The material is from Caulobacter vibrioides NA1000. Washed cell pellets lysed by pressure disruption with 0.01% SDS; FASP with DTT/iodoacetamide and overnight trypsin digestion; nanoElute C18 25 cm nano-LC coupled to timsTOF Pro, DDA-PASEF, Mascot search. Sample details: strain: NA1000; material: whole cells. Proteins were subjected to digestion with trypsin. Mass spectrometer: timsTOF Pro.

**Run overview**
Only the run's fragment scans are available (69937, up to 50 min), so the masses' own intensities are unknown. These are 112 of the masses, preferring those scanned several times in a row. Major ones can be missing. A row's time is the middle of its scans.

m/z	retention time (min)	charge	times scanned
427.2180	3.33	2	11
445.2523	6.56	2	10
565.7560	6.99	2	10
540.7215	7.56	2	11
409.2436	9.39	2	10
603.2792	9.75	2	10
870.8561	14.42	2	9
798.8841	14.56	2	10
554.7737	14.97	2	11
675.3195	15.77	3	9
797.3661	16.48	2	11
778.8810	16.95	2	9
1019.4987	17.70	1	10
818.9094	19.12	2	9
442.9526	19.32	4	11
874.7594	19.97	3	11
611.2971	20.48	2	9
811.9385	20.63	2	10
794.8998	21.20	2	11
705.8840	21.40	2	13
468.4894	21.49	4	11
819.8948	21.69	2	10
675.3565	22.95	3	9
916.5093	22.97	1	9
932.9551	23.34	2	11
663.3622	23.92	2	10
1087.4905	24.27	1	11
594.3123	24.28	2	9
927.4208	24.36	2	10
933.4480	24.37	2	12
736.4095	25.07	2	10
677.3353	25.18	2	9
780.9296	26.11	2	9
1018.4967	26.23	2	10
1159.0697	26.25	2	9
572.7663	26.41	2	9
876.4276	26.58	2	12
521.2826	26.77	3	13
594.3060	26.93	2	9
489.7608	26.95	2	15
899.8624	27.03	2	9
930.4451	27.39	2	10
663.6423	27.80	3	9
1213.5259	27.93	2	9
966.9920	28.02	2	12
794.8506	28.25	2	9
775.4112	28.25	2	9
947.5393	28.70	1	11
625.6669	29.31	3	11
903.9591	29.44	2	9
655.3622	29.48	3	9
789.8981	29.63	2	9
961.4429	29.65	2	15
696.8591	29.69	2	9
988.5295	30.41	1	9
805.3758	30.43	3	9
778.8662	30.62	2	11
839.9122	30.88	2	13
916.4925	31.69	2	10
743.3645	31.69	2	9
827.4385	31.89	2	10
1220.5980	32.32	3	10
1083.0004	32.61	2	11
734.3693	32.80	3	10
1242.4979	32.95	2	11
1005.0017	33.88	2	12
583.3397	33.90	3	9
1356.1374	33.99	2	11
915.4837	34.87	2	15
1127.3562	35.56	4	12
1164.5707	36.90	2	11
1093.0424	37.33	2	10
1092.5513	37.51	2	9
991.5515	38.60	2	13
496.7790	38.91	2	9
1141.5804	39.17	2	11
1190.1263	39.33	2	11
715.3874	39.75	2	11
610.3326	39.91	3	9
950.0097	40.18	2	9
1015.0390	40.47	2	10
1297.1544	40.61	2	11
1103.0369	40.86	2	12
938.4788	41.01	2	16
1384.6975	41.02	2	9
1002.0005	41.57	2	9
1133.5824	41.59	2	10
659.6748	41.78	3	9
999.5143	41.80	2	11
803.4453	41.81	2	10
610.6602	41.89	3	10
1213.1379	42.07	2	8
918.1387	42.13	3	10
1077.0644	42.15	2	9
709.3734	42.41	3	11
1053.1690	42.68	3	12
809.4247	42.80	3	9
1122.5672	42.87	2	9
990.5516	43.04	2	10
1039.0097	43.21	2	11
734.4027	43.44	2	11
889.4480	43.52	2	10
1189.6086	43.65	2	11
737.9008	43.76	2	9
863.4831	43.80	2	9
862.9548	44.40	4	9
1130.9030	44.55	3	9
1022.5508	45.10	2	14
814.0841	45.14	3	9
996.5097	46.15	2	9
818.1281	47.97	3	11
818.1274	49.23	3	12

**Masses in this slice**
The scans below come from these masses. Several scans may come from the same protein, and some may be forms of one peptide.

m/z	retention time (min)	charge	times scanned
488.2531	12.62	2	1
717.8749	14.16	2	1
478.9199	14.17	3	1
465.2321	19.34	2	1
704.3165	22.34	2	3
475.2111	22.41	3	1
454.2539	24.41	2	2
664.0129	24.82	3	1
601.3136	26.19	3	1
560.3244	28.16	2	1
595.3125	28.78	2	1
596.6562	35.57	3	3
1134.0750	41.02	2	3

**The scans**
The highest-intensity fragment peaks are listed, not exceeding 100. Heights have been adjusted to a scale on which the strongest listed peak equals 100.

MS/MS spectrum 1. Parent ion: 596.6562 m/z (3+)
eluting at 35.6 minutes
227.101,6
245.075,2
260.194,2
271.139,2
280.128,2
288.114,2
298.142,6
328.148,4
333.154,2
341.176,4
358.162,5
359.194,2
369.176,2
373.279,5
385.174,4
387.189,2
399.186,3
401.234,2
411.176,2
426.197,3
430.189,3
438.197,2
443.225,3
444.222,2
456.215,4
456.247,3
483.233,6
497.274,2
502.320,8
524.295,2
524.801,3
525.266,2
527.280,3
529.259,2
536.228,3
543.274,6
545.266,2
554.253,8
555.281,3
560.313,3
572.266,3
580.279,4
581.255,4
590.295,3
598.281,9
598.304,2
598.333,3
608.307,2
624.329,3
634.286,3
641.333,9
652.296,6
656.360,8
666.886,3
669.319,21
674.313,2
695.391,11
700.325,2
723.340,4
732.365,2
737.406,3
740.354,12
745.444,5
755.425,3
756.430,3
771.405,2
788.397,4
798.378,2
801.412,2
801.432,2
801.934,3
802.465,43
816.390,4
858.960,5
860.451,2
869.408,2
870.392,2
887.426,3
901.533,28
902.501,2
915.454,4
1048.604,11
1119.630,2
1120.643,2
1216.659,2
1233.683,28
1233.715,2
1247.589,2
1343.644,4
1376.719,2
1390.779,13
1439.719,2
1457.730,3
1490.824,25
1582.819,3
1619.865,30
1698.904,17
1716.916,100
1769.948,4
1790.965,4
Shortlist:
- APETGVNAFVGKDELLK | 99%
Annotated peaks: y2 = 260.194 | y3 = 373.279 | y4 = 502.320 | y6 = 745.444 | y7 = 802.465 | y8 = 901.533 | y9 = 1048.604 | y9++ = 524.801 | y10 = 1119.630 | y10++ = 560.313 | y11 = 1233.683 | y12++ = 666.886 | y13++ = 695.391 | y14 = 1490.824 | y15 = 1619.865 | y16 = 1716.916 | y16++ = 858.960 | b3 = 298.142 | b4 = 399.186 | b5 = 456.215 | b6 = 555.281 | b7 = 669.319 | b8 = 740.354 | b9 = 887.426 | y11-NH3 = 1216.659 | y14-NH3++ = 737.406 | y15-H2O++ = 801.432 | y15-NH3++ = 801.934 | y16-H2O = 1698.904 | b3-H2O = 280.128 | b5-H2O = 438.197 | b7-NH3 = 652.296 | b8-NH3 = 723.340 | b9-H2O = 869.408 | b9-NH3 = 870.392 | a6 = 527.280 | internal PE = 227.101 | internal DE = 245.075 | internal GVN = 271.139 | internal PET = 328.148 | internal NAF = 333.154 | internal DEL = 358.162 | internal PETG = 385.174 | internal ETGV = 387.189 | internal GKDE = 430.189 | internal PETGVN = 598.281 | y10 isotope = 1120.643

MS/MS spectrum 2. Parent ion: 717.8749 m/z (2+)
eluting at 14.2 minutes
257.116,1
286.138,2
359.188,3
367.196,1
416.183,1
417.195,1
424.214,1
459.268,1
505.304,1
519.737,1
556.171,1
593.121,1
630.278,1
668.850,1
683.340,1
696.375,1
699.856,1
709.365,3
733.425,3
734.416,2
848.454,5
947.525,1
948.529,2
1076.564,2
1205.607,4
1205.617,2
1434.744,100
Shortlist:
- TKEEVDEVKTTR | 99%
Annotated peaks: y4 = 505.304 | y6 = 733.425 | y7 = 848.454 | y8 = 947.525 | y9 = 1076.564 | y10 = 1205.607 | b3 = 359.188 | b7++ = 416.183 | prec-NH3++ = 709.365 | prec = 1434.744

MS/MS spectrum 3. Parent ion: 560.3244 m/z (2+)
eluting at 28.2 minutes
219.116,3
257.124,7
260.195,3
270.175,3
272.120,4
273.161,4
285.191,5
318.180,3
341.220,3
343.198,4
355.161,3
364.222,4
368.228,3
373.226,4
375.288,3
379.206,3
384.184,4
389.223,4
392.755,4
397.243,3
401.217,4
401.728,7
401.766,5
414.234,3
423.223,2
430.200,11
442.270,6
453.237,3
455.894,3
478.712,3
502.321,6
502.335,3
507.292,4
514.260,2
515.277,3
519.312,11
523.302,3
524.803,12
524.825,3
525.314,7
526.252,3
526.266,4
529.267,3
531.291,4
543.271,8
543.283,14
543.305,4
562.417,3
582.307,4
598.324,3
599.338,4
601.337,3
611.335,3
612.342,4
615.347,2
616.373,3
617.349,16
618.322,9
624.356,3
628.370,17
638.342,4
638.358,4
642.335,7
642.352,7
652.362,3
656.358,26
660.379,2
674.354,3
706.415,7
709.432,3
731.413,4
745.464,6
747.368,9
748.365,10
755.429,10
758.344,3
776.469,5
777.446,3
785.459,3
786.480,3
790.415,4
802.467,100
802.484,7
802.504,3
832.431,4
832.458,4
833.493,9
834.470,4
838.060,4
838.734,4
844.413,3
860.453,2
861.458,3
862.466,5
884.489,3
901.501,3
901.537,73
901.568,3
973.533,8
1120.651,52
Compared with scan 1, the neutral mass is about 668.31 Da lighter. The peaks in common include scan 1's y2, y4, y7, y8 and y9++. Moved by the same mass: that scan's b9 to 219.116 (b2 here).
Shortlist:
- AFVGKDELLK | 99%
Annotated peaks: y2 = 260.195 | y4 = 502.321 | y5 = 617.349 | y6++ = 373.226 | y7 = 802.467 | y8 = 901.537 | y9++ = 524.803 | b2 = 219.116 | b3 = 318.180 | b6 = 618.322 | b7 = 747.368 | b8 = 860.453 | b9 = 973.533 | y5-H2O = 599.338 | y6-H2O++ = 364.222 | y8-H2O++ = 442.270 | a8 = 832.458 | internal VGK = 285.191

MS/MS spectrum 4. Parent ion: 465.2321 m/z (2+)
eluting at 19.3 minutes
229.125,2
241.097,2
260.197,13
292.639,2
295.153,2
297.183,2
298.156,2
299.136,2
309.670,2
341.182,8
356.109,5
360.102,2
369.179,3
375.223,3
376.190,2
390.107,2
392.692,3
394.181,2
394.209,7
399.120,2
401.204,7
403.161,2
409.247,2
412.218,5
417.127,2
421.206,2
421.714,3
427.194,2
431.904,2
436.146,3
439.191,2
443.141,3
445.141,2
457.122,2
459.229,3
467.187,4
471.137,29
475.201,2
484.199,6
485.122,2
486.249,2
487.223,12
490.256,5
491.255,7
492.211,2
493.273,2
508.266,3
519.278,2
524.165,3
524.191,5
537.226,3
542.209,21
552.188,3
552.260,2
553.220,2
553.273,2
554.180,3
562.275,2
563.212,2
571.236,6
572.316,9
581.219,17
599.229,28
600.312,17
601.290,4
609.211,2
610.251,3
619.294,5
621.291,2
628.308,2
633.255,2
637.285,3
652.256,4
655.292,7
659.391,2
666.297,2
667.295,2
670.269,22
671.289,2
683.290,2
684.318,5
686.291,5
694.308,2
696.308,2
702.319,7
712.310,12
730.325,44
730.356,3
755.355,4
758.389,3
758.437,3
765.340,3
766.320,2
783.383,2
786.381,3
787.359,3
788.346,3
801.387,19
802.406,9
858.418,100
Shortlist:
- AGVT[-18.0106]EDDLK | 90%
Annotated peaks: y2 = 260.197 | y3 = 375.223 | y4 = 490.256 | y5 = 619.294 | y6 = 702.319 | y7 = 801.387 | y7++ = 401.204 | y8 = 858.418 | b7 = 670.269 | y5-H2O = 601.290 | y6-H2O = 684.318 | y7-H2O = 783.383 | y7-NH3++ = 392.692 | y8-NH3++ = 421.206 | b6-H2O = 537.226 | b7-H2O = 652.256 | b8-H2O = 765.340 | internal EDD = 360.102 | internal GVT[-18.0106]E = 369.179 | internal T[-18.0106]EDD = 443.141

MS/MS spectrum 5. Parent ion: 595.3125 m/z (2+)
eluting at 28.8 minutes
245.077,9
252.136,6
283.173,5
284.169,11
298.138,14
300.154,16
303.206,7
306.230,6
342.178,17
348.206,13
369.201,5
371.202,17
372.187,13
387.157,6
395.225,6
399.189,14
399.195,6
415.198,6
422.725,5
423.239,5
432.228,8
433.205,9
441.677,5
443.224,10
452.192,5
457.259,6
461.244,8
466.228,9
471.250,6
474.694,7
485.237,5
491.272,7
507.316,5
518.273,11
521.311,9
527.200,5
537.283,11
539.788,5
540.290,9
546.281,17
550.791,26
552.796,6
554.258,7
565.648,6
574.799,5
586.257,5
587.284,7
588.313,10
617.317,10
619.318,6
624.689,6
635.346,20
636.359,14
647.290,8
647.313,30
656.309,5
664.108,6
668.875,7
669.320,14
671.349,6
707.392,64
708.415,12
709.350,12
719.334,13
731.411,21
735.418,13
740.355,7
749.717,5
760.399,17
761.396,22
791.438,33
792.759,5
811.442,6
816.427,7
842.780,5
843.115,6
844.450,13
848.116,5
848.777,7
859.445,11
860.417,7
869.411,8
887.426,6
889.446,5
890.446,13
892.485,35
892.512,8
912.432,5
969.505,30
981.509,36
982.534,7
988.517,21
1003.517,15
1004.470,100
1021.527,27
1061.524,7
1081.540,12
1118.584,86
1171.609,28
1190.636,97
Relative to scan 1, this peptide measures about 598.34 Da lighter. Shared peaks include scan 1's b3, b4, b7, b8 and b9. Shifted by that mass: that scan's y11 to 635.346 (y6 here), y14 to 892.485 (y9 here), y15 to 1021.527 (y10 here), y16 to 1118.584 (y11 here).
Shortlist:
- APETGVNAFVGK | 99%
Annotated peaks: y3 = 303.206 | y5 = 521.311 | y6 = 635.346 | y8 = 791.438 | y9 = 892.485 | y10 = 1021.527 | y11 = 1118.584 | b3 = 298.138 | b4 = 399.189 | b7 = 669.320 | b8 = 740.355 | b9 = 887.426 | y10-H2O = 1003.517 | y11-H2O++ = 550.791 | b9-H2O = 869.411 | internal GVNA = 342.178 | internal TGVN = 372.187

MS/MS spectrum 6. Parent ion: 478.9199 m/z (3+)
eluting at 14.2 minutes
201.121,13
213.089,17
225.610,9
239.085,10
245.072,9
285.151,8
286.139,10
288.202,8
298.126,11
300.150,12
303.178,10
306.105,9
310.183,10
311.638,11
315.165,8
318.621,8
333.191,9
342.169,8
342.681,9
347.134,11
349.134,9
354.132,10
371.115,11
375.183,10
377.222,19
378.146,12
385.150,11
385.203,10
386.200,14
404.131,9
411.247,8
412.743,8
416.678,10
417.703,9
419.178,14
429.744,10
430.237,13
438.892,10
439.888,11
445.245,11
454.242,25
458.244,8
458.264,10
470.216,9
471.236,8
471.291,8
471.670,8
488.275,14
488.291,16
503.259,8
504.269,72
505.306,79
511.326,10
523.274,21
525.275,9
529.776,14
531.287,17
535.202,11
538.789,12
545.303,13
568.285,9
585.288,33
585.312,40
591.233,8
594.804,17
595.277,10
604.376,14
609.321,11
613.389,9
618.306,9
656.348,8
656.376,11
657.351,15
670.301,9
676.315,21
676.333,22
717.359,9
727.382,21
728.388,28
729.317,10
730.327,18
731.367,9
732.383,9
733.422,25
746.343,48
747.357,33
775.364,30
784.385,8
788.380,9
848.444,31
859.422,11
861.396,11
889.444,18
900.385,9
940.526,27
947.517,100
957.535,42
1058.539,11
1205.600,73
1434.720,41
Same neutral mass as scan 2, in a different charge state and at about the same time. Recurring here: scan 2's y4, y6, y7, y8 and y10.
Shortlist:
- TKEEVDEVKTTR | 99%
Annotated peaks: y3 = 377.222 | y4 = 505.306 | y5 = 604.376 | y6 = 733.422 | y7 = 848.444 | y8 = 947.517 | y9++ = 538.789 | y10 = 1205.600 | b9 = 1058.539 | b9++ = 529.776 | y4-NH3 = 488.275 | b3-NH3 = 342.169 | b4-H2O = 470.216 | b5-H2O++ = 285.151 | internal EVKT = 458.264
Probable co-eluting peptide: VIENAEGAR, 2+, precursor 479.75. Ions: y3 = 303.178 | y5 = 503.259 | y7 = 746.343 | b8 = 784.385

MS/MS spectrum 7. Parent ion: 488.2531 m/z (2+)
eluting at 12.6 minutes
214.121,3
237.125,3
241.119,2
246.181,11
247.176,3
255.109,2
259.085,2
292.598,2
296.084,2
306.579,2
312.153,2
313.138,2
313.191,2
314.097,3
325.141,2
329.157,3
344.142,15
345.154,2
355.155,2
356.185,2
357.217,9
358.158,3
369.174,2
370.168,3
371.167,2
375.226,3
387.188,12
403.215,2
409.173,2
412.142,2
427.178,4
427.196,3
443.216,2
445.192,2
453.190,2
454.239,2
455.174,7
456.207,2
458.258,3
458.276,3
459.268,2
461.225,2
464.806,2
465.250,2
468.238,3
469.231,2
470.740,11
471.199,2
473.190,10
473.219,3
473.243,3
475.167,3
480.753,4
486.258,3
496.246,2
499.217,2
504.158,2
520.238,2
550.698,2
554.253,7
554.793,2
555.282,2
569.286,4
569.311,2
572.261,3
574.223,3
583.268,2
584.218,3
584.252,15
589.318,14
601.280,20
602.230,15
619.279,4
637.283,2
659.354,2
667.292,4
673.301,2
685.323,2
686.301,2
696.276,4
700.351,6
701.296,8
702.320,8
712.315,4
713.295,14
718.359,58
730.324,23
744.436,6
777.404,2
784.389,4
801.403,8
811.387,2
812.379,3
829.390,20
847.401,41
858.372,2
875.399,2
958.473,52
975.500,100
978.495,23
Shortlist:
- KEEVDEVK | 99%
Annotated peaks: y2 = 246.181 | y3 = 375.226 | y5 = 589.318 | y6 = 718.359 | y7 = 847.401 | b3 = 387.188 | b4 = 486.258 | b5 = 601.280 | b6 = 730.324 | b7 = 829.390 | y3-H2O = 357.217 | y4-NH3 = 473.219 | y6-H2O = 700.351 | b2-NH3 = 241.119 | b3-H2O = 369.174 | b4-H2O = 468.238 | b4-NH3 = 469.231 | b5-H2O = 583.268 | b5-NH3 = 584.252 | b6-H2O = 712.315 | b6-NH3 = 713.295 | b7-H2O = 811.387 | b7-NH3 = 812.379 | a4 = 458.258 | a7 = 801.403 | prec = 975.500 | internal EVD = 344.142 | internal EEV = 358.158 | internal VDEV = 443.216 | internal EEVD = 473.190

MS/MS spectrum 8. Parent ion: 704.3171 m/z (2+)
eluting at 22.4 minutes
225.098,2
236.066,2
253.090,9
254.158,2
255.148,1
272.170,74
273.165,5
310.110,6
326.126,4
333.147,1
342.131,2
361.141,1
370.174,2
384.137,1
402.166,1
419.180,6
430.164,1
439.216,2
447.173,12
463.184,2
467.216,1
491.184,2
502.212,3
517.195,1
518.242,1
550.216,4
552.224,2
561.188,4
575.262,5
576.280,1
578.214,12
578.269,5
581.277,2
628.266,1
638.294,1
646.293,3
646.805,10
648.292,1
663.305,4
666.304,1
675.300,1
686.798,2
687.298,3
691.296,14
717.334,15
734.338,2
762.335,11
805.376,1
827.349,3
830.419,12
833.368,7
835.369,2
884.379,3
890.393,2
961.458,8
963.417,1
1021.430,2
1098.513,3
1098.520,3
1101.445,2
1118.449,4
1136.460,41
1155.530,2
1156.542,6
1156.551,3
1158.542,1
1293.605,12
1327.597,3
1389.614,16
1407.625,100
Shortlist:
- DHGHMLAAGMDPR | 99%
Annotated peaks: y2 = 272.170 | y4 = 518.242 | y5 = 575.262 | y6 = 646.293 | y7 = 717.334 | y8 = 830.419 | y9 = 961.458 | y10 = 1098.520 | y11 = 1155.530 | y11++ = 578.269 | y12++ = 646.805 | b2 = 253.090 | b3 = 310.110 | b4 = 447.173 | b5 = 578.214 | b6 = 691.296 | b7 = 762.335 | b8 = 833.368 | b9 = 890.393 | b10 = 1021.430 | b11 = 1136.460 | y2-NH3 = 255.148 | y3-NH3 = 370.174 | y12-NH3++ = 638.294 | b10-H2O++ = 502.212 | b11-H2O = 1118.449 | a2 = 225.098 | a4 = 419.180 | a5 = 550.216 | a6 = 663.305 | a7 = 734.338 | a8 = 805.376 | prec = 1407.625 | internal GHM = 326.126 | internal HGHM = 463.184

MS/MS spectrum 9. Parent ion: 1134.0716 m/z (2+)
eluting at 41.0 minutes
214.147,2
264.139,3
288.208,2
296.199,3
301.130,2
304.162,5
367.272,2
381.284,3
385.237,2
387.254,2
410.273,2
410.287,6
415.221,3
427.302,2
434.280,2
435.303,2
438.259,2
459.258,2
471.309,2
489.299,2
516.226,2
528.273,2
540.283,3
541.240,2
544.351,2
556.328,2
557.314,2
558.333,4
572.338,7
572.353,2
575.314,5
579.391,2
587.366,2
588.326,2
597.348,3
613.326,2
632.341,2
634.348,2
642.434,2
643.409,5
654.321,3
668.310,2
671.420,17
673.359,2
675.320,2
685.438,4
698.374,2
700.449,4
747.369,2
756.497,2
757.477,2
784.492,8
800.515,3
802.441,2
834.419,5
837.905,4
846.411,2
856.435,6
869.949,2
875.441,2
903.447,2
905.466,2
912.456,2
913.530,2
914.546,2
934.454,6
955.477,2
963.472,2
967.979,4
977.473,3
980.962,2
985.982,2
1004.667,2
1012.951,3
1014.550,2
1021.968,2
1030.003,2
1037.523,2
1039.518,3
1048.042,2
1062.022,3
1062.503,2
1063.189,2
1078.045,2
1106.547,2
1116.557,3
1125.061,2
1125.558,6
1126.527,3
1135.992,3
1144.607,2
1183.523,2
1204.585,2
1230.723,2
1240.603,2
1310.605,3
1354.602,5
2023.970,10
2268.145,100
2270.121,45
Shortlist:
- LPVVYVIENNQ[+0.9840]YAMGTAVER | 55%
- LPVVYVIEN[+0.9840]NQYAMGTAVER | 10%
- LPVVYVIENN[+0.9840]QYAMGTAVER | 10%
Localization is not certain.
Annotated peaks (first sequence): y2 = 304.162 | y5 = 575.314 | y6 = 632.341 | y8 = 834.419 | y10 = 1126.527 | y12 = 1354.602 | b5 = 572.338 | b6 = 671.420 | b7 = 784.492 | b8 = 913.530 | y5-H2O = 557.314 | a5 = 544.351 | a7 = 756.497 | prec-H2O++ = 1125.061 | prec-NH3++ = 1125.558

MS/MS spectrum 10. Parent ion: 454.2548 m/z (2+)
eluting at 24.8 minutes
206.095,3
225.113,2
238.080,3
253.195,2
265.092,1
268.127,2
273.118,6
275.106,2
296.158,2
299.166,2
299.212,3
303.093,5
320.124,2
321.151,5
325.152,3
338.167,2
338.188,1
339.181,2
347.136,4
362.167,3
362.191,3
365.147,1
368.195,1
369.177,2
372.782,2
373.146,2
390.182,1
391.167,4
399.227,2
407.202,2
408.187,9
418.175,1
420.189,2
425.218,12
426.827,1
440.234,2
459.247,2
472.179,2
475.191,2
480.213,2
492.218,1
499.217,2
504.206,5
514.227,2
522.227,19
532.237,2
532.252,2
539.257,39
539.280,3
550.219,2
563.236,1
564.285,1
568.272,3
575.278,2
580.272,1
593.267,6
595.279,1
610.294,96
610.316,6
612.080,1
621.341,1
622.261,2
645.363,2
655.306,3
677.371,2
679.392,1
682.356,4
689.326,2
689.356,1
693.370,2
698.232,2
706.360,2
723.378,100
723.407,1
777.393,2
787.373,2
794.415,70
Shortlist:
- LALANSYR | 99%
Annotated peaks: y3 = 425.218 | y4 = 539.257 | y5 = 610.294 | y6 = 723.378 | y6++ = 362.191 | y7 = 794.415 | y3-H2O = 407.202 | y3-NH3 = 408.187 | y4-NH3 = 522.227 | y5-NH3 = 593.267 | y7-NH3 = 777.393 | internal ANS = 273.118 | internal NSY-H2O = 347.136 | internal NSY = 365.147

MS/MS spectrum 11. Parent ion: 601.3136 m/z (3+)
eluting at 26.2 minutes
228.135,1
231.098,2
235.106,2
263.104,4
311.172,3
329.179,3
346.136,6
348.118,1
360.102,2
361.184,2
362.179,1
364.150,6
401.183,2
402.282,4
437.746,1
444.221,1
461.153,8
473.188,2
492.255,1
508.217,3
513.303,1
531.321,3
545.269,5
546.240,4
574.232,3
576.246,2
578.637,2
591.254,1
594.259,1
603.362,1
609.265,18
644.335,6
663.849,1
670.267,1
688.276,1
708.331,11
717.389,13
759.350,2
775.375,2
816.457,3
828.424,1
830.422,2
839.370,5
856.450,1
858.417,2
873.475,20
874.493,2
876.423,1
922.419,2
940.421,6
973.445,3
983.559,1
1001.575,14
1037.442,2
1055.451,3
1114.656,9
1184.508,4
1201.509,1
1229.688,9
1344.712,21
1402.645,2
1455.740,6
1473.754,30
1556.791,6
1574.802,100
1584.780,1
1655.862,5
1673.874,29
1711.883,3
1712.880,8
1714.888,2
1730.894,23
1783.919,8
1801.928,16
Relative to scan 4, this peptide measures about 872.47 Da heavier. Moved by the same mass: scan 4's y6 to 1574.802 (y14 here), y7 to 1673.874 (y15 here), y8 to 1730.894 (y16 here).
Shortlist:
- AGVTEDDLKGVDAEVKR | 99%
Annotated peaks: y3 = 402.282 | y4 = 531.321 | y6 = 717.389 | y7 = 816.457 | y8 = 873.475 | y9 = 1001.575 | y10 = 1114.656 | y11 = 1229.688 | y12 = 1344.712 | y13 = 1473.754 | y14 = 1574.802 | y15 = 1673.874 | y16 = 1730.894 | b3 = 228.135 | b4 = 329.179 | b7 = 688.276 | y8-NH3 = 856.450 | y9-H2O = 983.559 | y12-H2O++ = 663.849 | y13-H2O = 1455.740 | y14-H2O = 1556.791 | y15-H2O = 1655.862 | y16-H2O = 1712.880 | b4-H2O = 311.172 | b7-H2O = 670.267 | prec = 1801.928 | internal TE = 231.098 | internal EDD = 360.102 | internal TEDD = 461.153 | internal EDDL = 473.188
Probable co-eluting peptide: FDTMVTM[+15.9949]ADR, 2+, precursor 601.76. Ions: b2 = 263.104 | y3 = 361.184 | b3 = 364.150 | y4 = 508.217 | b5 = 594.259 | y5 = 609.265 | y6 = 708.331 | y7 = 839.370 | y8 = 940.421 | y9 = 1055.451

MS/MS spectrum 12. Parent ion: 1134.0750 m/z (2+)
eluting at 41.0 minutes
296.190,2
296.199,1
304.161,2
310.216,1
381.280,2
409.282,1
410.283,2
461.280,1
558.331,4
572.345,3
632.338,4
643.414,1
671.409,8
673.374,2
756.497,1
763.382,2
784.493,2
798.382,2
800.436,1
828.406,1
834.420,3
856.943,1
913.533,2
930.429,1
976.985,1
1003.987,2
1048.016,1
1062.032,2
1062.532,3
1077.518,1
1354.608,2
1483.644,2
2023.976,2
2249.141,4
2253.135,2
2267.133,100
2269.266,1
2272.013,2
Shortlist:
- LPVVYVIEN[+0.9840]NQYAMGTAVER | 40%
- LPVVYVIENN[+0.9840]QYAMGTAVER | 40%
- LPVVYVIENNQ[+0.9840]YAMGTAVER | 20%
Localization is not certain.
Annotated peaks (first sequence): y2 = 304.161 | y6 = 632.338 | y7 = 763.382 | y8 = 834.420 | y12 = 1354.608 | y13 = 1483.644 | y19++ = 1077.518 | b3 = 310.216 | b4 = 409.282 | b5 = 572.345 | b6 = 671.409 | b7 = 784.493 | b8 = 913.533 | prec = 2267.133

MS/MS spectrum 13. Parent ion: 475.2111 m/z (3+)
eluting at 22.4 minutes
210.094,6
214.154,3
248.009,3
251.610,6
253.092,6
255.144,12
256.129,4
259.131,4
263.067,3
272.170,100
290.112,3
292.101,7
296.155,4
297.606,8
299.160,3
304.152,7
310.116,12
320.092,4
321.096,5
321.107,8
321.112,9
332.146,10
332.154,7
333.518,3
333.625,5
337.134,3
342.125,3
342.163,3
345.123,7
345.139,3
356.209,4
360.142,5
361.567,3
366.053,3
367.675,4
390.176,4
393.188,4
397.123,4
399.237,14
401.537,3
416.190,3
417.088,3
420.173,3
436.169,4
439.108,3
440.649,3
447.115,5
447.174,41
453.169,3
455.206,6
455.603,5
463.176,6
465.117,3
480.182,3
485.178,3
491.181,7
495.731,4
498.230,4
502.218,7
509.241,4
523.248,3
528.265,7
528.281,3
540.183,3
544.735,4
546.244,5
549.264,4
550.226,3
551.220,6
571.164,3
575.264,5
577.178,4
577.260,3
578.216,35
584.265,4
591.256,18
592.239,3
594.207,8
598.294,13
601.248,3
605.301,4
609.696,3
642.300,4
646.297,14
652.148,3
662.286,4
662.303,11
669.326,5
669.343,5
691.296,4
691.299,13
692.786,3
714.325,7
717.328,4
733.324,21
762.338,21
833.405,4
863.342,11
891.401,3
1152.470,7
Against scan 8, this peptide measures about 15.99 Da heavier. The peaks in common include scan 8's b2, b3, b4, b5, b6, b7 and y2. Shifted by that mass: scan 8's b11 to 1152.470, y5 to 591.256, y6 to 662.286, y7 to 733.324.
Shortlist:
- DHGHMLAAGM[+15.9949]DPR | 98%
Annotated peaks: y2 = 272.170 | y5 = 591.256 | y6 = 662.286 | y7 = 733.324 | b2 = 253.092 | b3 = 310.116 | b4 = 447.174 | b5 = 578.216 | b6 = 691.299 | b7 = 762.338 | b11 = 1152.470 | y2-NH3 = 255.144 | y6-CH4SO = 598.294 | y11-H2O++ = 577.260 | y12-NH3++ = 646.297 | b3-H2O = 292.101 | internal GM[+15.9949]D = 320.092 | internal HGH = 332.146

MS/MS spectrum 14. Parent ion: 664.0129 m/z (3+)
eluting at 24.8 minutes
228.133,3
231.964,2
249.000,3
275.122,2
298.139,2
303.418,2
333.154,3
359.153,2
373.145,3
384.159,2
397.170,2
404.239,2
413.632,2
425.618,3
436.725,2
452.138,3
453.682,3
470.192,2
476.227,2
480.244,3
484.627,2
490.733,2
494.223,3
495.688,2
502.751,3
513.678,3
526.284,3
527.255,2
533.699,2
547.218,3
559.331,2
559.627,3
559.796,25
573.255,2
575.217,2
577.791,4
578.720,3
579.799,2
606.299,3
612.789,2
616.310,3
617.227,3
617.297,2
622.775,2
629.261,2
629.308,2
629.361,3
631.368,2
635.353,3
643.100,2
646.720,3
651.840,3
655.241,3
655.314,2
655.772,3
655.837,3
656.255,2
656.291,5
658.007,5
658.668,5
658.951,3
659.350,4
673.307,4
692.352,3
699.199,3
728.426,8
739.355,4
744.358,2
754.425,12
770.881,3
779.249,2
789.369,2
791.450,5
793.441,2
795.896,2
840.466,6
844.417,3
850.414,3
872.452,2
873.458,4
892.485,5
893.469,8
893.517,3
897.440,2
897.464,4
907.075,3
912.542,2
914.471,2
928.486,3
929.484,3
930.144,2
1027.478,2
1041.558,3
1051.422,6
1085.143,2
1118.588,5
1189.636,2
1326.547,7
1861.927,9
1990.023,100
Relative to scan 5, the neutral mass is about 800.41 Da heavier. The peaks in common include that scan's y6, y8, y9 and y11.
Shortlist:
- KAEASEGKAPETGVNAFVGK | 99%
Annotated peaks: y6 = 635.353 | y8 = 791.450 | y9 = 892.485 | y11 = 1118.588 | y11++ = 559.796 | y12 = 1189.636 | y13++ = 659.350 | y16++ = 795.896 | y19 = 1861.927 | b7 = 673.307 | b9 = 872.452 | b9++ = 436.725 | b16++ = 770.881 | b17++ = 844.417 | y10-NH3++ = 502.751 | b7-H2O = 655.314 | b7-NH3 = 656.291 | prec-H2O+++ = 658.007 | prec = 1990.023 | internal APE = 298.139 | internal NAF = 333.154 | internal AEAS = 359.153

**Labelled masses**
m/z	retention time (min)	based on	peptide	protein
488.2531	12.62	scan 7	KEEVDEVK	pdhA
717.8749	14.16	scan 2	TKEEVDEVKTTR	pdhA
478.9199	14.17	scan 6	TKEEVDEVKTTR	pdhA
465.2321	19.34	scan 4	AGVT[-18.0106]EDDLK	pdhA
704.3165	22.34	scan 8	DHGHMLAAGMDPR	pdhA
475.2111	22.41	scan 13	DHGHMLAAGM[+15.9949]DPR	pdhA
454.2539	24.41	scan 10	LALANSYR	pdhA
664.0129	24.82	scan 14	KAEASEGKAPETGVNAFVGK	pdhA
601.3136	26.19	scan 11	AGVTEDDLKGVDAEVKR	pdhA
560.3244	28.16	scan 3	AFVGKDELLK	pdhA
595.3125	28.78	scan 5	APETGVNAFVGK	pdhA
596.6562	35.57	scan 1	APETGVNAFVGKDELLK	pdhA
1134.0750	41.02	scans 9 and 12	LPVVYVIENNQ[+0.9840]YAMGTAVER (uncertain)	pdhA, if the peptide is right

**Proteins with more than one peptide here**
- Scans 1, 2, 3, 4, 5, 6, 7, 8, 10, 11, 12, 13 and 14: 11 peptides of Pyruvate dehydrogenase E1 component subunit alpha (pdhA, A0A0H3C8U6). These scans cover residues 6-30, 87-99, 146-153, 185-204, 273-284 and 297-313 of its 343 residues. Scan 9 may belong here too.